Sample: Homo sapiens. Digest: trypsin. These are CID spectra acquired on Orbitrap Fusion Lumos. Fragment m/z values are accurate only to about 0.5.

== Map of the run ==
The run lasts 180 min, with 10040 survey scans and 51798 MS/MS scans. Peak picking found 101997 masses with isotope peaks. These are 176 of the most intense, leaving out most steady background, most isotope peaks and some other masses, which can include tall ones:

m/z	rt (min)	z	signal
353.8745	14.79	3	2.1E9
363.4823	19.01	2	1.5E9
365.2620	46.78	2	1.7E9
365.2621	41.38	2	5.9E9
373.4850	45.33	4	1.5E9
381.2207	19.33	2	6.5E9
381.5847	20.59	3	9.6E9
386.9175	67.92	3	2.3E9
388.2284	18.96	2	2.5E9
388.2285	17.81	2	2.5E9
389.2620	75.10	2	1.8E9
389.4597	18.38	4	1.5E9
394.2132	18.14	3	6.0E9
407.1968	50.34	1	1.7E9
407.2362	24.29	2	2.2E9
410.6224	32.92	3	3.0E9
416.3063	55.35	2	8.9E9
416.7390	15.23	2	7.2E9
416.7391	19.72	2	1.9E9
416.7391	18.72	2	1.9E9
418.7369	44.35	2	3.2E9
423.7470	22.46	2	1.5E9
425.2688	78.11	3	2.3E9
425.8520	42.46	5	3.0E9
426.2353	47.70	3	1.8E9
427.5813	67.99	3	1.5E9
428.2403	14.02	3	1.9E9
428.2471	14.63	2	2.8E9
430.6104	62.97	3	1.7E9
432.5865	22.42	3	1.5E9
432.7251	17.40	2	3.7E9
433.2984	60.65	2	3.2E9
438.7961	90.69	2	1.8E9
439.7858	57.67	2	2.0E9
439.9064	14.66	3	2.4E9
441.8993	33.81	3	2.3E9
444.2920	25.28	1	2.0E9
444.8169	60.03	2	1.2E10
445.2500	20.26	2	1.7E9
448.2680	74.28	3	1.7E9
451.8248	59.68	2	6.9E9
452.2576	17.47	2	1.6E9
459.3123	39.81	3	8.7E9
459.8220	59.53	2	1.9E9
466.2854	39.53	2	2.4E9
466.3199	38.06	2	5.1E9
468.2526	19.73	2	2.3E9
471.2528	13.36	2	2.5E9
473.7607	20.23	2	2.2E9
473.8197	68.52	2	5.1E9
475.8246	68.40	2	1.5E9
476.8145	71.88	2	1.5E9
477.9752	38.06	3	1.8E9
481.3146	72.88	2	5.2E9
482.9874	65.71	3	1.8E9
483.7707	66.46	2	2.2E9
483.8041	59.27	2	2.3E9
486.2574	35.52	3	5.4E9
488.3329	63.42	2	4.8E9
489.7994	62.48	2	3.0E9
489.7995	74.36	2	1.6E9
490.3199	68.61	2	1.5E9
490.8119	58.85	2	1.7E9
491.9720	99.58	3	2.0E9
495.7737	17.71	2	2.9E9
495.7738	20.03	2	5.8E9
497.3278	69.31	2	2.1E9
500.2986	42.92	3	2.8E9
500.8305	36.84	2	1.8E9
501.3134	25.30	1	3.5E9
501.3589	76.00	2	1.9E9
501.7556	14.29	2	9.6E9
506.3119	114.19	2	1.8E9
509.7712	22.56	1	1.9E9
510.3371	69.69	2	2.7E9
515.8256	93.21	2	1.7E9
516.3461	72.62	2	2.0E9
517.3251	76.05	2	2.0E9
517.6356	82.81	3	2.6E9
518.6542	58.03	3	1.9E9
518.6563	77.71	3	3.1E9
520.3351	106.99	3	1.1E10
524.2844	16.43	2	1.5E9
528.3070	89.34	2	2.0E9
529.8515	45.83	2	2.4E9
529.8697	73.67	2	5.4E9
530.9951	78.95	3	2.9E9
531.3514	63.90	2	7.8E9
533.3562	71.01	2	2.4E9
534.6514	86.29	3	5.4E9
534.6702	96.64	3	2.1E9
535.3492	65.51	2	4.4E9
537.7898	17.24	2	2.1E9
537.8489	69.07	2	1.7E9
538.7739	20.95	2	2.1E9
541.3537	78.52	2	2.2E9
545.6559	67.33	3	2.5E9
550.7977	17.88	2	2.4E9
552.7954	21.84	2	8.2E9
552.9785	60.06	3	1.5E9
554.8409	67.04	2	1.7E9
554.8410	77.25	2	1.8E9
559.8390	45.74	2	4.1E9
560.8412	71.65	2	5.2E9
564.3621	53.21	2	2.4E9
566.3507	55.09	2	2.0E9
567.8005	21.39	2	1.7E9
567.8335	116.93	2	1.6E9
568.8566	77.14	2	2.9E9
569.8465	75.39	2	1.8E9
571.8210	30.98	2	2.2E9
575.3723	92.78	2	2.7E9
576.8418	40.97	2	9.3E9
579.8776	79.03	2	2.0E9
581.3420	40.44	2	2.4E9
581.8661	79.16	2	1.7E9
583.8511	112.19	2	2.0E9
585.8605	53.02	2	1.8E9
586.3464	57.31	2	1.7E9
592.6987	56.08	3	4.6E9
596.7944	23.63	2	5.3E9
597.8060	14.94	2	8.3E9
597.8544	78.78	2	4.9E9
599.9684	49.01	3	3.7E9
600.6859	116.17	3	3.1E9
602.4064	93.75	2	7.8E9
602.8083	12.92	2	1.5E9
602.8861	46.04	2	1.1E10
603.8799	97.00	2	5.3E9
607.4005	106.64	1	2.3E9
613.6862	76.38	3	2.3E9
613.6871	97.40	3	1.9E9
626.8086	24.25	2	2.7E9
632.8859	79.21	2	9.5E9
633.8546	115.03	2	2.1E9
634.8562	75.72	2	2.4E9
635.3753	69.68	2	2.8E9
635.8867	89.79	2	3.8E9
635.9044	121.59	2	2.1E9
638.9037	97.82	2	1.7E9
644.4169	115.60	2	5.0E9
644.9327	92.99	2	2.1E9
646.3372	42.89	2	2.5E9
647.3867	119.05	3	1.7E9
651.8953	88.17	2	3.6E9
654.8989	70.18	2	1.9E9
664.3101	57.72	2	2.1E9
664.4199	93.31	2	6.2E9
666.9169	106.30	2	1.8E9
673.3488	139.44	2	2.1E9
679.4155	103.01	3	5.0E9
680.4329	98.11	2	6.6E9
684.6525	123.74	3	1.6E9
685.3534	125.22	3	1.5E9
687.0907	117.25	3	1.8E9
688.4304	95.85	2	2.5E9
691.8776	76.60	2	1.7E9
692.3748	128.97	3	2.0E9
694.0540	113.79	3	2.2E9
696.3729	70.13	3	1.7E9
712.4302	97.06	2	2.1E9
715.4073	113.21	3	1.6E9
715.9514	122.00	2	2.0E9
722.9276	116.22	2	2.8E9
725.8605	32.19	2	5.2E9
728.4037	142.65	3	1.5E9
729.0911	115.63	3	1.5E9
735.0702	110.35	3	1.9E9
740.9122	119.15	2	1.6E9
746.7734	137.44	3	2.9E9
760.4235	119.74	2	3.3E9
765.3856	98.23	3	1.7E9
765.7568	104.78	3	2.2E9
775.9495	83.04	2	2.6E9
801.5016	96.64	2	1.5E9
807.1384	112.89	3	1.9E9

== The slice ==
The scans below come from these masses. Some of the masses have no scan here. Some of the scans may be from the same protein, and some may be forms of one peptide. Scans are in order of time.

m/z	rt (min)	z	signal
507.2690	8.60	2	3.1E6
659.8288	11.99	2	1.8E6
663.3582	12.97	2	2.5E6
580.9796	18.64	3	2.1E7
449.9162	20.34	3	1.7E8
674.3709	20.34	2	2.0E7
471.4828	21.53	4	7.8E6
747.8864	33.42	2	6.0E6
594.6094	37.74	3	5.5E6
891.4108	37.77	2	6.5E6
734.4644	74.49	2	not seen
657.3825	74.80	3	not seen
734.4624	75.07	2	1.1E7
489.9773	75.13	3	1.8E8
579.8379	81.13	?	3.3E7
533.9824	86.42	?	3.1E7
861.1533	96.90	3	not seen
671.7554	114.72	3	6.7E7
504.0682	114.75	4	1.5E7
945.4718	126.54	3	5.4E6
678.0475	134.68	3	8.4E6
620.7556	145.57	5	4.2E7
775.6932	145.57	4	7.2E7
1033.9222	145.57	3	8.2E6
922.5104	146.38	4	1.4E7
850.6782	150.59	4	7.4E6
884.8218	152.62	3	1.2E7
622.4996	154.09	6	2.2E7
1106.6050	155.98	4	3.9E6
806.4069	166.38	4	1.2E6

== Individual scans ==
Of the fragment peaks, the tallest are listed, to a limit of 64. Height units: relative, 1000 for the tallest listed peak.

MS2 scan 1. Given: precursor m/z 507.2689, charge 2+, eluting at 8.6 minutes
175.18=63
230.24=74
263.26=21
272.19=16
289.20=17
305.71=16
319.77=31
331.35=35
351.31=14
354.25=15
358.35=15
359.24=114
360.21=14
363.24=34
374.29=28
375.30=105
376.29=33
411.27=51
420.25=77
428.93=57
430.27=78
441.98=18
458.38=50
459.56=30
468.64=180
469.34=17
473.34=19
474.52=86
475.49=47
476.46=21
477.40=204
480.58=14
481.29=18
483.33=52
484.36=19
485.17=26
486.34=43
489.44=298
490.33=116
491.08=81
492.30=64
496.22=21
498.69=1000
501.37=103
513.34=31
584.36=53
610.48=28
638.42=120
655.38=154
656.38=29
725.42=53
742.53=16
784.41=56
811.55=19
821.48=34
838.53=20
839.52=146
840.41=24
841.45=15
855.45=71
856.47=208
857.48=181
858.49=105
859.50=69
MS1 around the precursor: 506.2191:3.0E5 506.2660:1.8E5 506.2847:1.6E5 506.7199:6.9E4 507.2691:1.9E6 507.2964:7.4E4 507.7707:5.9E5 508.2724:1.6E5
Fragment assignments: 175.18 y1 +R, 289.20 y2 +N, 376.29 y3 +S, 513.34 y4 +H, 584.36 y5 +A, 655.38 y6 +A, 359.24 b1 +[TMT6plex]-E, 430.27 b2 +A, 501.37 b3 +A, 638.42 b4 +H, 725.42 b5 +S, 839.52 b6 +N, 496.22 y4-NH3, 483.33 b3-H2O, 821.48 b6-H2O, 331.35 a1, 498.69 precursor-H2O++, 360.21 b1 iso1, 484.36 b3-H2O iso1, 656.38 y6 iso1, 840.41 b6 iso1
Sequence: [TMT6plex]-EAAHSNR
Probability: 0.99
Runners-up: n/a
Source protein: Delta-1-pyrroline-5-carboxylate synthase (ALDH18A1, P54886)

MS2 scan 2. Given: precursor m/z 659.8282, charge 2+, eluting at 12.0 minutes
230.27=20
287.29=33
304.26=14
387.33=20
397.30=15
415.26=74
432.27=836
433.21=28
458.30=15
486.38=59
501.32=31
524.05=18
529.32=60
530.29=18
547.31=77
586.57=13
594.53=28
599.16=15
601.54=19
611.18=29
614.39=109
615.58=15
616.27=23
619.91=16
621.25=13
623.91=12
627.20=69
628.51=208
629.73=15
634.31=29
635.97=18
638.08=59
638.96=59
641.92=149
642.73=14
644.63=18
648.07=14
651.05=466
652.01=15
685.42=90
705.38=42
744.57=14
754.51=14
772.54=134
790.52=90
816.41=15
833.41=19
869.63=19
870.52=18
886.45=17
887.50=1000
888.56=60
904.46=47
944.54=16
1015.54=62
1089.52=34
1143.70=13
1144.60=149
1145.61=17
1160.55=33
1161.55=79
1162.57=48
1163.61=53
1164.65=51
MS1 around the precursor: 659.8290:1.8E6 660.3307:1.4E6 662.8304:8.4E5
Fragment assignments: 432.27 y4, 547.31 y5 +N[Deamidated], 634.31 y6 +S, 705.38 y7 +A, 904.46 y9 +AQ, 287.29 b1 +[TMT6plex]-G, 486.38 b3 +QA, 614.39 b4 +Q, 685.42 b5 +A, 772.54 b6 +S, 887.50 b7 +N[Deamidated], 944.54 b8 +G, 1144.60 b10 +AE, 529.32 y5-H2O, 616.27 y6-H2O, 387.33 a2, 651.05 precursor-H2O++, 433.21 y4 iso1, 615.58 b4 iso1, 888.56 b7 iso1, 1145.61 b10 iso1
Sequence: [TMT6plex]-GQAQASN[Deamidated]GAER
Probability: 0.99
Runners-up: n/a
Source protein: GRAM domain-containing protein 4 (GRAMD4, Q6IC98)

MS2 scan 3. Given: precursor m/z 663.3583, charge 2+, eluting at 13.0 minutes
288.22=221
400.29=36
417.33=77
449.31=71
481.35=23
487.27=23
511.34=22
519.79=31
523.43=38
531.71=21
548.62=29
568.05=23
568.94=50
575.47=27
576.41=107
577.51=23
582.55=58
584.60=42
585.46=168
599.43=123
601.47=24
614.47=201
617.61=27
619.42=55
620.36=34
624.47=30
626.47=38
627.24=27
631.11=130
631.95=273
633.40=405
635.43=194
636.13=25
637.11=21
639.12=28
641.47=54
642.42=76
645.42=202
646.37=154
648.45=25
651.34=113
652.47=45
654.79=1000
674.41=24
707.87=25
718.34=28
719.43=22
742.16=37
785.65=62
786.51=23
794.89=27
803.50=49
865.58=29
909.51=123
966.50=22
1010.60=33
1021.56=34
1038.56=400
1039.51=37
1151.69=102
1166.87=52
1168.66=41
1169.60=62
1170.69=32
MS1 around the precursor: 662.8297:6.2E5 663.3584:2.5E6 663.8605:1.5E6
Fragment assignments: 288.22 y2 +LR, 417.33 y3 +E, 674.41 y5 +QE, 803.50 y6 +E, 523.43 b2 +[TMT6plex]-HR, 909.51 b5 +EQE, 1038.56 b6 +E, 1151.69 b7 +L, 576.41 b7++, 400.29 y3-NH3, 635.43 b3-NH3, 1021.56 b6-NH3, 624.47 a3, 1010.60 a6, 654.79 precursor-H2O++, 1039.51 b6 iso1
Sequence: [TMT6plex]-HREQEELR
Probability: 0.90
Runners-up: n/a
Source protein: Paraspeckle component 1 (PSPC1, Q8WXF1)

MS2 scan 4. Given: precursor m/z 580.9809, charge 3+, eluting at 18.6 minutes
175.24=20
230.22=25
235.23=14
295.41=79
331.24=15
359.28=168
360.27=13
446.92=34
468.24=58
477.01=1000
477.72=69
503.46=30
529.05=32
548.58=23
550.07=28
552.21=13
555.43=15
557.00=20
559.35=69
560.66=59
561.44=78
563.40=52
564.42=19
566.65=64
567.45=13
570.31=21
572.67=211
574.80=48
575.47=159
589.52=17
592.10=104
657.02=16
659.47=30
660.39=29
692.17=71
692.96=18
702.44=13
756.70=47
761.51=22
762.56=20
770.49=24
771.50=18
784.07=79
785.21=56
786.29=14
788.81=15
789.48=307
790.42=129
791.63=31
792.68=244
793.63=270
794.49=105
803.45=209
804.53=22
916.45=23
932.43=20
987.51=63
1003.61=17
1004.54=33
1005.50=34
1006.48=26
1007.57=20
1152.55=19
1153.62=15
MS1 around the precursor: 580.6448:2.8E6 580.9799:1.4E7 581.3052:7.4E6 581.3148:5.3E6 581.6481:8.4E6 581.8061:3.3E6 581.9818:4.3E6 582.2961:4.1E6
Fragment assignments: 175.24 y1 +R, 295.41 y3++ +GK[TMT6plex], 477.01 y6++ +PHE, 592.10 y8++ +TE, 692.17 y10++ +AE, 359.28 b1 +[TMT6plex]-E, 559.35 b3 +AE, 789.48 b5 +TE, 1152.55 b8 +PHE, 784.07 b10++ +GK[TMT6plex], 1005.50 b7-H2O, 575.47 precursor-H2O+++, 360.27 b1 iso1, 790.42 b5 iso1, 1006.48 b7-H2O iso1, 1153.62 b8 iso1
Sequence: [TMT6plex]-EAETEPHEGK[TMT6plex]R
Probability: 0.50
Runners-up: something unlisted 0.50
Source protein: Protein BUD31 homolog (BUD31, P41223), if the peptide is right

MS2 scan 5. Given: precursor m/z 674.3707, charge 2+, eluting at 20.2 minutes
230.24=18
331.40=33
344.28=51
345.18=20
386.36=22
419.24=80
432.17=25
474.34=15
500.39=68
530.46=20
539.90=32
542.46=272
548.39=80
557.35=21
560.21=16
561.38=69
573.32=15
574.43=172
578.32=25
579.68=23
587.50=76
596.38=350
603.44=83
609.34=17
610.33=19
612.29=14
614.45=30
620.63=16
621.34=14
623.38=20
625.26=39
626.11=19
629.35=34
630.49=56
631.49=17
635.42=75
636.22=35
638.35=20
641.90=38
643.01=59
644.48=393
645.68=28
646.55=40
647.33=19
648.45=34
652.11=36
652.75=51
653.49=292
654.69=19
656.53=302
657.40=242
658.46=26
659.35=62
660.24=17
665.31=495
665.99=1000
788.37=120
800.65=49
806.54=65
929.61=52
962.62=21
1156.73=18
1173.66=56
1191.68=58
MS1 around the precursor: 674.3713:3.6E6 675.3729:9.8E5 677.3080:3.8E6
Fragment assignments: 419.24 y3 +MIR, 548.39 y4 +E, 806.54 y6 +EE, 962.62 y7 +R, 386.36 b1 +[TMT6plex]-R, 542.46 b2 +R, 800.65 b4 +EE, 929.61 b5 +E, 1173.66 b7 +MI, 530.46 y4-H2O, 659.35 y5-H2O, 788.37 y6-H2O, 653.49 b3-H2O, 665.31 precursor-H2O++, 654.69 b3-H2O iso1, 660.24 y5-H2O iso1
Sequence: [TMT6plex]-RREEEMIR
Probability: 0.95
Runners-up: n/a
Source protein: Paraspeckle component 1 (PSPC1, Q8WXF1)

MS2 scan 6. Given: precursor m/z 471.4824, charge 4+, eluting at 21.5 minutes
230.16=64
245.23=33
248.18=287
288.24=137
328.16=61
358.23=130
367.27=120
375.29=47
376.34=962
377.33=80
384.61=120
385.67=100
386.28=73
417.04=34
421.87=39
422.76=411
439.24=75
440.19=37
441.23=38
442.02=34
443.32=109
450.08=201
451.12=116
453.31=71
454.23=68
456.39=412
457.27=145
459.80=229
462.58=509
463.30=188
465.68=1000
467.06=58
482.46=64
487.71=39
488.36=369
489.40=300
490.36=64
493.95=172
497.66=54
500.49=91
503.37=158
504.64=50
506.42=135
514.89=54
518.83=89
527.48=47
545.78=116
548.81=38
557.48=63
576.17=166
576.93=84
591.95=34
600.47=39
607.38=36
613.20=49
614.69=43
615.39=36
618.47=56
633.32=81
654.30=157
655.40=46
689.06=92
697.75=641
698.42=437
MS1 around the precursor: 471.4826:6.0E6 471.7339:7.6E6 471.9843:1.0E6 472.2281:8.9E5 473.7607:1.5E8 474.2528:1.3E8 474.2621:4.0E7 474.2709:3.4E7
Fragment assignments: 376.34 y1 +K[TMT6plex], 618.47 y3 +EI, 557.48 y7++, 506.42 y10+++ +C[Carbamidomethyl]QD, 367.27 b1 +[TMT6plex]-H, 518.83 b6++, 576.17 b7++ +D, 633.32 b8++ +N, 422.76 b8+++, 697.75 b9++ +E, 465.68 b9+++, 600.47 y3-H2O, 377.33 y1 iso1
Sequence: [TMT6plex]-HC[Carbamidomethyl]QDEHDNEIK[TMT6plex]
Probability: 0.99
Runners-up: n/a
Source protein: E3 SUMO-protein ligase ZNF451 (ZNF451, Q9Y4E5)

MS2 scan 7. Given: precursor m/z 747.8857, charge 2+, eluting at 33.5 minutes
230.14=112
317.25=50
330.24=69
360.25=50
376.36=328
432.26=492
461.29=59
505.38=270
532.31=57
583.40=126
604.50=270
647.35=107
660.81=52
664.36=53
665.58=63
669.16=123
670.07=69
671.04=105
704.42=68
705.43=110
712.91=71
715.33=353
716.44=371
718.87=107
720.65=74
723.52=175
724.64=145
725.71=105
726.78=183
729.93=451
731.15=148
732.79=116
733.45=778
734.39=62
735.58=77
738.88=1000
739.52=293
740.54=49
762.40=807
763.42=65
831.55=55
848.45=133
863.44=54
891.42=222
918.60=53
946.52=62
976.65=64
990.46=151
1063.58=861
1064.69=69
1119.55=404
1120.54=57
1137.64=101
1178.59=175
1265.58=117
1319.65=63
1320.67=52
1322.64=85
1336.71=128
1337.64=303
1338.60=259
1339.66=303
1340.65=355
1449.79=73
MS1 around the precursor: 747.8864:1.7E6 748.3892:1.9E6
Fragment assignments: 376.36 y1 +K[TMT6plex], 505.38 y2 +E, 604.50 y3 +V, 733.45 y4 +E, 848.45 y5 +D, 976.65 y6 +Q, 1063.58 y7 +S, 532.31 y7++, 1178.59 y8 +D, 317.25 b1 +[TMT6plex]-S, 432.26 b2 +D, 647.35 b4 +SQ, 762.40 b5 +D, 891.42 b6 +E, 990.46 b7 +V, 1119.55 b8 +E, 716.44 y4-NH3, 831.55 y5-NH3, 863.44 a6, 738.88 precursor-H2O++, 763.42 b5 iso1, 1064.69 y7 iso1, 1120.54 b8 iso1
Sequence: [TMT6plex]-SDSQDEVEK[TMT6plex]
Probability: 0.99
Runners-up: n/a
Source protein: Mitochondrial fission regulator 1 (MTFR1, Q15390)

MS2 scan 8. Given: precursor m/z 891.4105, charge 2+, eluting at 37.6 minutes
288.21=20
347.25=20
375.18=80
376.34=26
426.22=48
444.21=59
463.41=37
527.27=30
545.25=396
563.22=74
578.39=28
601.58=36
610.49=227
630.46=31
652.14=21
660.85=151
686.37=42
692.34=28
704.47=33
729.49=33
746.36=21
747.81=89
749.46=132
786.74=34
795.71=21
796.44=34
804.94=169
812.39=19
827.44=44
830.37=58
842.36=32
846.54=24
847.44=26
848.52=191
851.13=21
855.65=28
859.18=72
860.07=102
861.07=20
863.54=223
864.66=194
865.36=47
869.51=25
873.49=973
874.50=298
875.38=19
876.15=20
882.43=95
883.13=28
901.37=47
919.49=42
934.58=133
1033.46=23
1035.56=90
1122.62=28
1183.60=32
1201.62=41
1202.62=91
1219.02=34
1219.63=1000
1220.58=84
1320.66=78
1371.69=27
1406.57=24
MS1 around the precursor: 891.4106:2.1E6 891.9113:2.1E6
Fragment assignments: 376.34 y1 +K[TMT6plex], 463.41 y2 +S, 578.39 y3 +D, 692.34 y4 +N, 749.46 y5 +G, 863.54 y6 +N, 934.58 y7 +A, 1035.56 y8 +T, 1122.62 y9 +S, 1219.63 y10 +P, 610.49 y10++, 1320.66 y11 +T, 660.85 y11++, 704.47 y12++ +S, 747.81 y13++ +S, 804.94 y14++ +N, 288.21 b2 +[Acetyl]-MN, 375.18 b3 +S, 563.22 b5 +ST, 848.52 b8 +PST, 919.49 b9 +A, 1033.46 b10 +N, 1406.57 b14, 846.54 y6-NH3, 1201.62 y10-H2O, 1202.62 y10-NH3, 444.21 b4-H2O, 545.25 b5-H2O, 830.37 b8-H2O, 901.37 b9-H2O, 347.25 a3, 882.43 precursor-H2O++, 1220.58 y10 iso1
Sequence: [Acetyl]-MNSSTPSTANGNDSK[TMT6plex]
Probability: 0.99
Runners-up: n/a
Source protein: Polypyrimidine tract-binding protein 3 (PTBP3, O95758)

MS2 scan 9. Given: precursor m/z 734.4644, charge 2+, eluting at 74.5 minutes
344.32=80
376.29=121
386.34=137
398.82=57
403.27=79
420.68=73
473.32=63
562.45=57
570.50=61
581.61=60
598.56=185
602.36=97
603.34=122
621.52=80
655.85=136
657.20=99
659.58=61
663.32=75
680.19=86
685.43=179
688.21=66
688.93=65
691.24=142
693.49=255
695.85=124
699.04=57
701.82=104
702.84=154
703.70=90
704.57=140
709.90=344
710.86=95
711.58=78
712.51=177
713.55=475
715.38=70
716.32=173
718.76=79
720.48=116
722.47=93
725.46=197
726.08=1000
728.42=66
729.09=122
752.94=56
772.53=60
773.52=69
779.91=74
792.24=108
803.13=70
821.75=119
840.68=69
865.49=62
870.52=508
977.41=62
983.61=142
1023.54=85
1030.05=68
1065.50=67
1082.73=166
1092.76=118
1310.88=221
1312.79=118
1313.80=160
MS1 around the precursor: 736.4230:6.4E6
Fragment assignments: 376.29 y1 +K[TMT6plex], 562.45 y2 +W, 773.52 y4 +PN, 870.52 y5 +P, 983.61 y6 +L, 1082.73 y7 +V, 386.34 b1 +[TMT6plex]-R, 598.56 b3 +VL, 1092.76 b7, 659.58 y3-NH3, 570.50 a3, 725.46 precursor-H2O++
Sequence: [TMT6plex]-RVLPPNWK[TMT6plex]
Probability: 0.99
Runners-up: n/a
Source protein: Small ribosomal subunit protein uS15 (RPS13, P62277)

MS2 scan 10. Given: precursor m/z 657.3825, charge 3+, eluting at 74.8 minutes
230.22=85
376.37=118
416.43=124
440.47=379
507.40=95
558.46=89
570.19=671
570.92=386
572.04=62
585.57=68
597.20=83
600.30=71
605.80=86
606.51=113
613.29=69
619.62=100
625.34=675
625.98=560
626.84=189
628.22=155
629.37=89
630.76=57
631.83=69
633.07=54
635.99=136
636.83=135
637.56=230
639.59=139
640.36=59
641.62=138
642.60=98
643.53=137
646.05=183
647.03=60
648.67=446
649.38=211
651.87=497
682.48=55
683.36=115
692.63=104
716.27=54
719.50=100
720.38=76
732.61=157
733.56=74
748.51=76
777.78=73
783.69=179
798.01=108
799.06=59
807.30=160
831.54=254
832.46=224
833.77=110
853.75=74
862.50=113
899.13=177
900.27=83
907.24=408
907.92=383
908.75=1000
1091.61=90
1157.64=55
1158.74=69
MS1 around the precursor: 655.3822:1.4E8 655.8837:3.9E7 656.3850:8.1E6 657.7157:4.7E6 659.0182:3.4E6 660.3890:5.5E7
Fragment assignments: 376.37 y1 +K[TMT6plex], 440.47 y5++, 570.19 y7++ +ME, 692.63 y9++ +ED, 831.54 b3 +[TMT6plex]-K[TMT6plex]ED, 416.43 b3++, 1091.61 b5 +ME, 798.01 b9++, 683.36 y9-H2O++, 628.22 y8++ or b6++
Sequence: [TMT6plex]-K[TMT6plex]EDMEYALRK[TMT6plex]
Probability: 0.95
Runners-up: n/a
Source protein: Serine/arginine-rich splicing factor 9 (SRSF9, Q13242)

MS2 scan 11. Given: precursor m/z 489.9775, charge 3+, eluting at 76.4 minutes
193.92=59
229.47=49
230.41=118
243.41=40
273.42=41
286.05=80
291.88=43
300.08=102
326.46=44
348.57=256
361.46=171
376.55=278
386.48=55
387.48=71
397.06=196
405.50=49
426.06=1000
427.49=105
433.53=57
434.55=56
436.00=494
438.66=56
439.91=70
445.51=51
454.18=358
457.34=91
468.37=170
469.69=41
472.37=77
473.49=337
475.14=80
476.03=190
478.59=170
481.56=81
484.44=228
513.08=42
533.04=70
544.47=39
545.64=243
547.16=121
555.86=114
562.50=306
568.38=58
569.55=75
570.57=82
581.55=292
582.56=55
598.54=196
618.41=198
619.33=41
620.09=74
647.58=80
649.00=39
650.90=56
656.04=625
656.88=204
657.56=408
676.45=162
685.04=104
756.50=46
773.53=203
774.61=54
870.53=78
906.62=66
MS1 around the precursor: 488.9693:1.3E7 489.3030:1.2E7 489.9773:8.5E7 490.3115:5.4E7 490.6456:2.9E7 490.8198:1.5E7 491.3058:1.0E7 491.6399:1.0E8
Same neutral mass as scan 9, at another charge, but 2 min later. Recurring here: scan 9's b1, b3, y2, y4 and y5.
Fragment assignments: 562.50 y2 +WK[TMT6plex], 676.45 y3 +N, 773.53 y4 +P, 387.48 y4++, 870.53 y5 +P, 436.00 y5++, 386.48 b1 +[TMT6plex]-R, 243.41 b2++ +V, 598.54 b3 +L, 300.08 b3++, 348.57 b4++ +P, 397.06 b5++ +P, 906.62 b6 +N, 454.18 b6++, 547.16 b7++ +W, 544.47 y2-H2O, 756.50 y4-NH3, 468.37 b2-NH3, 581.55 b3-NH3, 570.57 a3, 582.56 b3-NH3 iso1
Sequence: [TMT6plex]-RVLPPNWK[TMT6plex]
Probability: 0.99
Runners-up: n/a
Source protein: Small ribosomal subunit protein uS15 (RPS13, P62277)

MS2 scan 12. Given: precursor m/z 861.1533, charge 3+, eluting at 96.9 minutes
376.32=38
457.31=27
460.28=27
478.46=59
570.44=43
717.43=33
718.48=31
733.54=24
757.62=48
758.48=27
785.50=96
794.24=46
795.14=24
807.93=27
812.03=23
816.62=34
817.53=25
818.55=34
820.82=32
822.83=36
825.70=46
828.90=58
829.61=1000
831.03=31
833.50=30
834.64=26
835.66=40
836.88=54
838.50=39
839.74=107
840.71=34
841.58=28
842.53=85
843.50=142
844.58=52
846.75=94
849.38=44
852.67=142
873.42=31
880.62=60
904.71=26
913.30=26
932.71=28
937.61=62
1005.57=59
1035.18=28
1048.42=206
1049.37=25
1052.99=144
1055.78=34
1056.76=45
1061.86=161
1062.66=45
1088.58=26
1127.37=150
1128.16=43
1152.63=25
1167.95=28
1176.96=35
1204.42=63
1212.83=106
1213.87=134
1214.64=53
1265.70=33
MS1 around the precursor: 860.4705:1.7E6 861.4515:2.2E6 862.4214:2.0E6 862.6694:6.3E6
Fragment assignments: 1061.86 y20++, 1127.37 y21++ +M, 460.28 b2 +[TMT6plex]-VM, 1204.42 b21++, 937.61 b7-H2O, 1152.63 b9-H2O, 1052.99 y20-H2O++ or y20-NH3++
Sequence: [TMT6plex]-VMPTVPTSQVTGPPPQPPPIRR
Probability: 0.60
Runners-up: something unlisted 0.40
Source protein: AT-rich interactive domain-containing protein 1B (ARID1B, Q8NFD5), if the peptide is right

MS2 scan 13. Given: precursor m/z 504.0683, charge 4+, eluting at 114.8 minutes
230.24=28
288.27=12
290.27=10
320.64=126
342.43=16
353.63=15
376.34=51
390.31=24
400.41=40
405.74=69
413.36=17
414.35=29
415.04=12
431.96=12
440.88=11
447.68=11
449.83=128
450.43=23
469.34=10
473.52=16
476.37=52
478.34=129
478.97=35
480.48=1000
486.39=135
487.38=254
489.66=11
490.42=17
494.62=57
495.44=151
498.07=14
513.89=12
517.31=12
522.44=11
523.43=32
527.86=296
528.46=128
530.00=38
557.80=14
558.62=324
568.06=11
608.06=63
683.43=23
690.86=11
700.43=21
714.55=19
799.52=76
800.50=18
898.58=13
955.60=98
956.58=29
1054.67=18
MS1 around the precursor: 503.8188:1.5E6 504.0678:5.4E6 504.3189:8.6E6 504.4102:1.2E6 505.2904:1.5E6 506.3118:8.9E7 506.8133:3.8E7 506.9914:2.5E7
Fragment assignments: 376.34 y1 +K[TMT6plex], 480.48 y4++ +PEK[TMT6plex], 530.00 y5++ +V, 558.62 y6++ +G, 608.06 y7++ +V, 405.74 y7+++, 700.43 b4, 799.52 b5 +V, 449.83 b6++ +V, 955.60 b7 +G, 478.34 b7++, 527.86 b8++ +V, 800.50 b5 iso1, 956.58 b7 iso1
Sequence: [TMT6plex]-ILEDVVGVPEK[TMT6plex]K[TMT6plex]
Probability: 0.99
Runners-up: n/a
Source protein: Targeting protein for Xklp2 (TPX2, Q9ULW0)

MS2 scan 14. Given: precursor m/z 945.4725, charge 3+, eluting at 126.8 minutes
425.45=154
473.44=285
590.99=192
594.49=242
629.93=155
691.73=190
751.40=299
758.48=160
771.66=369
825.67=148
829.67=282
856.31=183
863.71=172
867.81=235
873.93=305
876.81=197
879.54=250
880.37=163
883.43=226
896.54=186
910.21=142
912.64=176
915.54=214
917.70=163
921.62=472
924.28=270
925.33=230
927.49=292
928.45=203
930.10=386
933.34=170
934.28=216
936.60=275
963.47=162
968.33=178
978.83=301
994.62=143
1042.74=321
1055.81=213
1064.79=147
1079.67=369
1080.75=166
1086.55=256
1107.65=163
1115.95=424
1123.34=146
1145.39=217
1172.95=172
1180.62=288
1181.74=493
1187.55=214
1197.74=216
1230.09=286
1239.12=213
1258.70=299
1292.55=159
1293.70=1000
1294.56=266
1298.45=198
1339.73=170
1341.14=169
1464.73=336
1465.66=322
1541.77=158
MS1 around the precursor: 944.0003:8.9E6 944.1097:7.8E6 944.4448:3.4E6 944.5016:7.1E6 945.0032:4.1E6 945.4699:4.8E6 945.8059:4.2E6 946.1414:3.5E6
Fragment assignments: 758.48 y4, 829.67 y5 +A, 1086.55 y7 +QE, 1187.55 y8 +T, 594.49 y8++, 1258.70 y9 +A, 629.93 y9++, 1541.77 y12 +PSV, 771.66 y12++, 1239.12 y20++, 1180.62 b8, 1293.70 b9 +L, 1230.09 b20++, 1339.73 y10-H2O, 930.10 b15-H2O++, 994.62 b6 or b16-H2O++, 1294.56 b9 iso1
Sequence: [TMT6plex]-QWTSMMEGLPSVATQEANMHK[TMT6plex]
Probability: 0.99
Runners-up: n/a
Source protein: Trinucleotide repeat-containing gene 6B protein (TNRC6B, Q9UPQ9)

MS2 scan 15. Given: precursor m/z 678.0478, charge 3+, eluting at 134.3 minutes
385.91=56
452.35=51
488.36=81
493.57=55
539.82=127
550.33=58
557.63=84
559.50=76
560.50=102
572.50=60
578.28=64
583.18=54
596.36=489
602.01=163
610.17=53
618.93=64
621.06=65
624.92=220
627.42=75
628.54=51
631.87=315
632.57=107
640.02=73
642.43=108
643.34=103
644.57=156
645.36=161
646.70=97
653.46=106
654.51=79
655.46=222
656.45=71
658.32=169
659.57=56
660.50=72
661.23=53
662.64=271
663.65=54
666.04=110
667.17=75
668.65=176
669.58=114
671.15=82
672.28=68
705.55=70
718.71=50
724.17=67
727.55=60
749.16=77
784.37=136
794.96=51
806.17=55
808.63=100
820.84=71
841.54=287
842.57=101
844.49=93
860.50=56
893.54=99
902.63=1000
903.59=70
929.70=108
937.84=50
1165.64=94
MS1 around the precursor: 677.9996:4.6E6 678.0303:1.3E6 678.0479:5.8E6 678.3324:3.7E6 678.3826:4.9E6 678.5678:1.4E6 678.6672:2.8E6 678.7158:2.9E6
Fragment assignments: 727.55 y6, 784.37 y7 +G, 841.54 y8 +G, 1165.64 y12, 631.87 y13++ +P, 560.50 b3 +[TMT6plex]-WGS, 539.82 b9++, 596.36 b10++ +L, 624.92 b11++ +G, 653.46 b12++ +G, 794.96 b14++ +PW, 844.49 b15++ +V, 929.70 b17++ +AV, 655.46 b4-H2O, 644.57 b12-H2O++, 656.45 b4-H2O iso1, 842.57 y8 iso1
Sequence: [TMT6plex]-WGSLPPPGGLGGPWVAVR
Probability: 0.90
Runners-up: n/a
Source protein: Probable N-acetyltransferase 14 (NAT14, Q8WUY8)

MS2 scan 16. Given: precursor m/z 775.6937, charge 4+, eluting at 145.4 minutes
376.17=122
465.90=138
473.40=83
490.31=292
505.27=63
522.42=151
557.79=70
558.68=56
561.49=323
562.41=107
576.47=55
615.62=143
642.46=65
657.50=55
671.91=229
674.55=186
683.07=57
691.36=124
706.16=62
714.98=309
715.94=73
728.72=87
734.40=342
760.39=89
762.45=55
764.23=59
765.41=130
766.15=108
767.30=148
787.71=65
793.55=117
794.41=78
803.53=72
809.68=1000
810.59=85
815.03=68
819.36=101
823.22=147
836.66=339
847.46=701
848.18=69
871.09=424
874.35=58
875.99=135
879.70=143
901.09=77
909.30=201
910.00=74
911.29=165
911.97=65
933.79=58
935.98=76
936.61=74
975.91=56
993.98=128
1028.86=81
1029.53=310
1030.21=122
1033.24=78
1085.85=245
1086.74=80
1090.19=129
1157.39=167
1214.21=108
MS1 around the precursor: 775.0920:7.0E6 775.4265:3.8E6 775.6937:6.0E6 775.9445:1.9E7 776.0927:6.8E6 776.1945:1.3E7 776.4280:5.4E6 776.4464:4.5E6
Fragment assignments: 376.17 y1 +K[TMT6plex], 490.31 y2 +N, 561.49 y3 +A, 674.55 y4 +L, 787.71 y5 +L, 714.98 y10++, 823.22 y12++ +TD, 879.70 y13++ +L, 935.98 y14++ +L, 993.98 y15++ +D, 1085.85 y17++ +LA, 793.55 b5, 465.90 b6++ +H, 522.42 b7++ +L, 615.62 b9++ +AD, 671.91 b10++ +L, 728.72 b11++ +L, 836.66 b13++ +TD, 691.36 b16+++ +QRD, 734.40 b17+++ +E, 1157.39 b18++ +I, 809.68 b19+++ +L, 847.46 b20+++ +L, 871.09 b21+++ +A, 473.40 y2-NH3, 657.50 y4-NH3, 1029.53 y7 or y16++, 562.41 y3 iso1, 794.41 b5 iso1
Sequence: [TMT6plex]-AEIIHHLADLLTDQRDEILLANK[TMT6plex]
Probability: 0.99
Runners-up: n/a
Source protein: Delta-1-pyrroline-5-carboxylate synthase (ALDH18A1, P54886)

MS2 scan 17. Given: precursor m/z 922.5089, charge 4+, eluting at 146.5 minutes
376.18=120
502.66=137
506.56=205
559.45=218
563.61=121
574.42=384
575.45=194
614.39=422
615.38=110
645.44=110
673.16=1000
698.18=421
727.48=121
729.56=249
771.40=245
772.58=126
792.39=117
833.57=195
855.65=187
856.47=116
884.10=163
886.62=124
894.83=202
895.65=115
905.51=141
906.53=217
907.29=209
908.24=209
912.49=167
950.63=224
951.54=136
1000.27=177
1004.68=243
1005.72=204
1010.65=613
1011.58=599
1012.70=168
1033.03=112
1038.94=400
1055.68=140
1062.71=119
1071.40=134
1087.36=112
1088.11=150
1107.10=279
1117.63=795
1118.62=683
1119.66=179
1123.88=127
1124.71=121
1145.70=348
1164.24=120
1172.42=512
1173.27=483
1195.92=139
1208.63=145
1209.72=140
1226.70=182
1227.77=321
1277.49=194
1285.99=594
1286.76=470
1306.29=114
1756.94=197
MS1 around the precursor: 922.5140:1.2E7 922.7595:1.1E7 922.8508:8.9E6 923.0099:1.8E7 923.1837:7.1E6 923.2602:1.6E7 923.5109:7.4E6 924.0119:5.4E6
Fragment assignments: 376.18 y1 +K[TMT6plex], 574.42 y3 +PT, 645.44 y4 +A, 906.53 y6 +FN, 673.16 y11++, 729.56 y12++ +L, 1087.36 y20++, 1208.63 y23++ +GSV, 1285.99 y25++ +PG, 792.39 b6, 905.51 b7 +L, 1004.68 b8 +V, 1117.63 b9 +I, 559.45 b9++, 950.63 b18++, 1172.42 b23++, 575.45 y3 iso1, 1118.62 b9 iso1
Sequence: [TMT6plex]-DVGFGSLVIPGGSVASNLATSALPAGNVFNAPTK[TMT6plex]
Probability: 0.90
Runners-up: n/a
Source protein: SR-related and CTD-associated factor 8 (SCAF8, Q9UPN6)

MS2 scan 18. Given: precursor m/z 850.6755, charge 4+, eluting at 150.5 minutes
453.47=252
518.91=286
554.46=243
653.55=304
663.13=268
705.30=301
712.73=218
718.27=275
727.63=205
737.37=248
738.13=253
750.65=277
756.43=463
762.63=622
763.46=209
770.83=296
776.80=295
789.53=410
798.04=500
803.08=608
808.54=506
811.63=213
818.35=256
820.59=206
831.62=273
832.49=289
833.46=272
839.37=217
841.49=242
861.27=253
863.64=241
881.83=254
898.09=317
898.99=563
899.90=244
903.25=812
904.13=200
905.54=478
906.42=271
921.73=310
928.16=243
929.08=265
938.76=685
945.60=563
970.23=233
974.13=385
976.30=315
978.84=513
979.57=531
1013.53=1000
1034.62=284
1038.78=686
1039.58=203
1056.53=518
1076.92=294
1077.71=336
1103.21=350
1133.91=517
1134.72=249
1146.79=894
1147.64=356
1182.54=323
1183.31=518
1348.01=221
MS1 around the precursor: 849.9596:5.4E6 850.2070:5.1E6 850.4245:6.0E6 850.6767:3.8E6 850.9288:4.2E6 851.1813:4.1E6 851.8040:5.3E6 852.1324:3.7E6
Fragment assignments: 737.37 y12++, 803.08 y13++ +M, 903.25 y15++ +VT, 938.76 y16++ +A, 974.13 y17++ +A, 1038.78 y18++ +E, 1103.21 y19++ +E, 1146.79 y20++ +S, 1182.54 y21++ +A, 905.54 b6, 554.46 b8++ +MA, 898.09 b15++, 906.42 b6 iso1
Sequence: [TMT6plex]-SQAFLEMASEEAAVTMVNYYTPITPHLR at M+1
Probability: 0.30
Runners-up: [TMT6plex]-SQAFLEMASEEAAVTMVN[Deamidated]YYTPITPHLR 0.10; something unlisted 0.60
Source protein: Polypyrimidine tract-binding protein 3 (PTBP3, O95758), if the peptide is right

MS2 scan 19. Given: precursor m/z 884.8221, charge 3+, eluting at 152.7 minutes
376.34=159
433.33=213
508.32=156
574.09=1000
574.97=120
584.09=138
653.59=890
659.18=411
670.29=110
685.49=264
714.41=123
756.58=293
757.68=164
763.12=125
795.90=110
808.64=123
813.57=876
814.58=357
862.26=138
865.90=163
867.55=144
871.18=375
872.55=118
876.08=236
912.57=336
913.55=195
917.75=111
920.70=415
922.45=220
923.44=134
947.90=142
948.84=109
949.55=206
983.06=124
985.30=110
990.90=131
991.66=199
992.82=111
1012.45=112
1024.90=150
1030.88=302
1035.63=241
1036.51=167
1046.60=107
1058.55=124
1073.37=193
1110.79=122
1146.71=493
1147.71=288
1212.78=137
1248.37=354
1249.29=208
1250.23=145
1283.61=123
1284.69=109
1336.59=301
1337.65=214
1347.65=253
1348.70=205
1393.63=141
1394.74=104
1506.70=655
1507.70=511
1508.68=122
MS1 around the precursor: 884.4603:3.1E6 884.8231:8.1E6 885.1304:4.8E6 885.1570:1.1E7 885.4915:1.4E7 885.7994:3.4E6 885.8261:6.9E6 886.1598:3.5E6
Fragment assignments: 376.34 y1 +K[TMT6plex], 433.33 y2 +G, 756.58 y5 +PLI, 813.57 y6 +G, 912.57 y7 +V, 1146.71 y9 +PH, 574.09 y9++, 659.18 y11++ +GI, 865.90 y14++ +IWD, 1073.37 y17++ +WLD, 508.32 b2 +[TMT6plex]-YD, 922.45 b5 +WLD, 1035.63 b6 +I, 1336.59 b8 +WD, 1393.63 b9 +G, 1506.70 b10 +I, 871.18 b12++ +PH, 920.70 b13++ +V, 1110.79 b17++, 757.68 y5 iso1, 814.58 y6 iso1, 913.55 y7 iso1, 1036.51 b6 iso1, 1147.71 y9 iso1, 1337.65 b8 iso1, 1394.74 b9 iso1, 1507.70 b10 iso1
Sequence: [TMT6plex]-YDWLDIWDGIPHVGPLIGK[TMT6plex]
Probability: 0.99
Runners-up: n/a
Source protein: Neuropilin-2 (NRP2, O60462)

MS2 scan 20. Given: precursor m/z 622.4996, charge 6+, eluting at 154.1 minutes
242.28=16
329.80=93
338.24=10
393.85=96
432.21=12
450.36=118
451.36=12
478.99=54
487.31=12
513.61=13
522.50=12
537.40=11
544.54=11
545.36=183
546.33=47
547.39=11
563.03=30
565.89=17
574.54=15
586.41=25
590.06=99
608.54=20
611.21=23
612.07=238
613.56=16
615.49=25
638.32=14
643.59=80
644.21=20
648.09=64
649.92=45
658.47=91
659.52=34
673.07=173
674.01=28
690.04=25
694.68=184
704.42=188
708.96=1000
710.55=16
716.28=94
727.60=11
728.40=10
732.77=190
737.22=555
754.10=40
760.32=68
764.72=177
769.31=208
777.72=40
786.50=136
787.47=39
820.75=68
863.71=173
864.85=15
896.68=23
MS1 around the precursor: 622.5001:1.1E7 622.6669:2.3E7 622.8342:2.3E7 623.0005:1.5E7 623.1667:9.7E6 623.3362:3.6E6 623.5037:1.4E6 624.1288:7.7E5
Fragment assignments: 612.07 y15+++, 649.92 y16+++ +L, 716.28 y18+++ +QA, 777.72 y20+++ +AI, 863.71 y22+++ +EE, 896.68 y23+++ +V, 545.36 b3 +[TMT6plex]-MAL, 658.47 b4 +I, 786.50 b5 +Q, 393.85 b5++, 450.36 b6++ +L, 329.80 b4++ or y5-H2O++, 546.33 b3 iso1, 659.52 b4 iso1
Sequence: [TMT6plex]-MALIQLGSVEEAIQALIELHNHDLGENHHLR
Probability: 0.99
Runners-up: n/a
Source protein: Polypyrimidine tract-binding protein 3 (PTBP3, O95758)

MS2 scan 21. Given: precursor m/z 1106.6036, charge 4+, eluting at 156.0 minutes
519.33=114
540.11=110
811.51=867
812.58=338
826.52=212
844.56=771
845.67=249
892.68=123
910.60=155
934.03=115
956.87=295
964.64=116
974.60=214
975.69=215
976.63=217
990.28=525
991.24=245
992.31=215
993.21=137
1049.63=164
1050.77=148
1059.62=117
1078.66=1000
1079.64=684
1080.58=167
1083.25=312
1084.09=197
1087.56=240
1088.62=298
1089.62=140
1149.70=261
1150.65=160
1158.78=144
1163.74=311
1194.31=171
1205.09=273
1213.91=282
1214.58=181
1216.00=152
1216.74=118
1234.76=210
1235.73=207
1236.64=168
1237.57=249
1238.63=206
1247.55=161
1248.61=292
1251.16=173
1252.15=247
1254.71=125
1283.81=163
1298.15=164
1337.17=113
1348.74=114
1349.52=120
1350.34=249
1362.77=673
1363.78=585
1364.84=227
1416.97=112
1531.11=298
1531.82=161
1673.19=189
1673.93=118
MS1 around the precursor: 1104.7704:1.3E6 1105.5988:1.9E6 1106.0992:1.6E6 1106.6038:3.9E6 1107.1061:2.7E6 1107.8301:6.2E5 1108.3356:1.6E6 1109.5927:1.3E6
Fragment assignments: 811.51 y8, 910.60 y9 +V, 1078.66 y11 +PA, 1149.70 y12 +A, 1083.25 y21++, 1163.74 y22++ +C[Carbamidomethyl], 844.56 b6, 1234.76 b10, 1362.77 b11 +Q, 826.52 b6-H2O, 1216.74 b10-H2O, 812.58 y8 iso1, 845.67 b6 iso1, 1079.64 y11 iso1, 1150.65 y12 iso1, 1363.78 b11 iso1
Sequence: [TMT6plex]-DILATTPPPVQPPILTITC[Carbamidomethyl]PTFGDWAQ[Deamidated]LAPAVPGLQGALR
Probability: 0.25
Runners-up: [TMT6plex]-DILATTPPPVQ[Deamidated]PPILTITC[Carbamidomethyl]PTFGDWAQLAPAVPGLQGALR 0.10; something unlisted 0.65
Source protein: Microtubule-associated protein 1S (MAP1S, Q66K74), if the peptide is right

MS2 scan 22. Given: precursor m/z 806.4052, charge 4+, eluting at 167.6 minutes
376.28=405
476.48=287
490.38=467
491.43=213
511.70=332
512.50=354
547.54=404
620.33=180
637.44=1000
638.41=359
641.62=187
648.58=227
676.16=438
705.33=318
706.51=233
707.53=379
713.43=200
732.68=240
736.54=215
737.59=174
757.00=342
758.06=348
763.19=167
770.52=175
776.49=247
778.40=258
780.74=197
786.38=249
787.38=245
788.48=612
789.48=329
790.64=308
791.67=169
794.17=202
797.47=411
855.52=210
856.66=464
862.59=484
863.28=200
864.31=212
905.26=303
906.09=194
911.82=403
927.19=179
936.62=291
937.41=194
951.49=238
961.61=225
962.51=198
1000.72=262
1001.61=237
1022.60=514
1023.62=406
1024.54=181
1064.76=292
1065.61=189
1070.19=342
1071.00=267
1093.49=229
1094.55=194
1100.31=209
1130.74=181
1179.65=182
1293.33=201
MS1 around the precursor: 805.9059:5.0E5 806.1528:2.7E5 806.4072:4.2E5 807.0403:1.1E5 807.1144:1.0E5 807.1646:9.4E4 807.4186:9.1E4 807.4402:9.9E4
Fragment assignments: none
Sequence: none found

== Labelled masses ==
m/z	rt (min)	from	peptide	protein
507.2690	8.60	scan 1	[TMT6plex]-EAAHSNR	ALDH18A1
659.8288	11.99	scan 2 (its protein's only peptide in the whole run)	[TMT6plex]-GQAQASN[Deamidated]GAER	GRAMD4 (rests on one peptide)
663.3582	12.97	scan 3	[TMT6plex]-HREQEELR	PSPC1
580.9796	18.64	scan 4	[TMT6plex]-EAETEPHEGK[TMT6plex]R (only a guess)	BUD31, if the peptide is right
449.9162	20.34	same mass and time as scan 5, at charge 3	[TMT6plex]-RREEEMIR	PSPC1
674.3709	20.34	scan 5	[TMT6plex]-RREEEMIR	PSPC1
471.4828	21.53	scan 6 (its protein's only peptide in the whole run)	[TMT6plex]-HC[Carbamidomethyl]QDEHDNEIK[TMT6plex]	ZNF451 (rests on one peptide)
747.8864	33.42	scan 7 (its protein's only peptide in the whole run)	[TMT6plex]-SDSQDEVEK[TMT6plex]	MTFR1 (rests on one peptide)
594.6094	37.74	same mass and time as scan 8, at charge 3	[Acetyl]-MNSSTPSTANGNDSK[TMT6plex]	PTBP3
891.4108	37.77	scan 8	[Acetyl]-MNSSTPSTANGNDSK[TMT6plex]	PTBP3
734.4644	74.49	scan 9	[TMT6plex]-RVLPPNWK[TMT6plex]	RPS13
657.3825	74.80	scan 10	[TMT6plex]-K[TMT6plex]EDMEYALRK[TMT6plex]	SRSF9
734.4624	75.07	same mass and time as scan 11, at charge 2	[TMT6plex]-RVLPPNWK[TMT6plex]	RPS13
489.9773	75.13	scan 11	[TMT6plex]-RVLPPNWK[TMT6plex]	RPS13
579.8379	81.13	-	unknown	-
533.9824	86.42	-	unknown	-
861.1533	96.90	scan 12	[TMT6plex]-VMPTVPTSQVTGPPPQPPPIRR (uncertain)	ARID1B, if the peptide is right
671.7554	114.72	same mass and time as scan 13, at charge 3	[TMT6plex]-ILEDVVGVPEK[TMT6plex]K[TMT6plex]	TPX2
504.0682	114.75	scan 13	[TMT6plex]-ILEDVVGVPEK[TMT6plex]K[TMT6plex]	TPX2
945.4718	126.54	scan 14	[TMT6plex]-QWTSMMEGLPSVATQEANMHK[TMT6plex]	TNRC6B
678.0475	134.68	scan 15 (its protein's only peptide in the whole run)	[TMT6plex]-WGSLPPPGGLGGPWVAVR	NAT14 (rests on one peptide)
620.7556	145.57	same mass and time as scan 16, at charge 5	[TMT6plex]-AEIIHHLADLLTDQRDEILLANK[TMT6plex]	ALDH18A1
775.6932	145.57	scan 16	[TMT6plex]-AEIIHHLADLLTDQRDEILLANK[TMT6plex]	ALDH18A1
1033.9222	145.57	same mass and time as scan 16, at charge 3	[TMT6plex]-AEIIHHLADLLTDQRDEILLANK[TMT6plex]	ALDH18A1
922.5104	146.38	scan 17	[TMT6plex]-DVGFGSLVIPGGSVASNLATSALPAGNVFNAPTK[TMT6plex]	SCAF8
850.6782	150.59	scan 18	[TMT6plex]-SQAFLEMASEEAAVTMVNYYTPITPHLR at M+1 (only a guess)	PTBP3, if the peptide is right
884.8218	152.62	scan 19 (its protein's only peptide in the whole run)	[TMT6plex]-YDWLDIWDGIPHVGPLIGK[TMT6plex]	NRP2 (rests on one peptide)
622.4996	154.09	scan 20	[TMT6plex]-MALIQLGSVEEAIQALIELHNHDLGENHHLR	PTBP3
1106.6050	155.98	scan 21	[TMT6plex]-DILATTPPPVQPPILTITC[Carbamidomethyl]PTFGDWAQ[Deamidated]LAPAVPGLQGALR (only a guess)	MAP1S, if the peptide is right
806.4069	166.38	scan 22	unknown	-

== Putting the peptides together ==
- Scans 1 and 16: 2 peptides of Delta-1-pyrroline-5-carboxylate synthase (ALDH18A1, P54886). These scans cover residues 386-408 and 508-514 of its 795 residues.
- Scans 3 and 5: 2 peptides of Paraspeckle component 1 (PSPC1, Q8WXF1). These scans cover residues 358-373 of its 523 residues.
- Scans 8 and 20: 2 peptides of Polypyrimidine tract-binding protein 3 (PTBP3, O95758). These scans cover residues 32-46 and 514-544 of its 552 residues. Scan 18 may belong here too.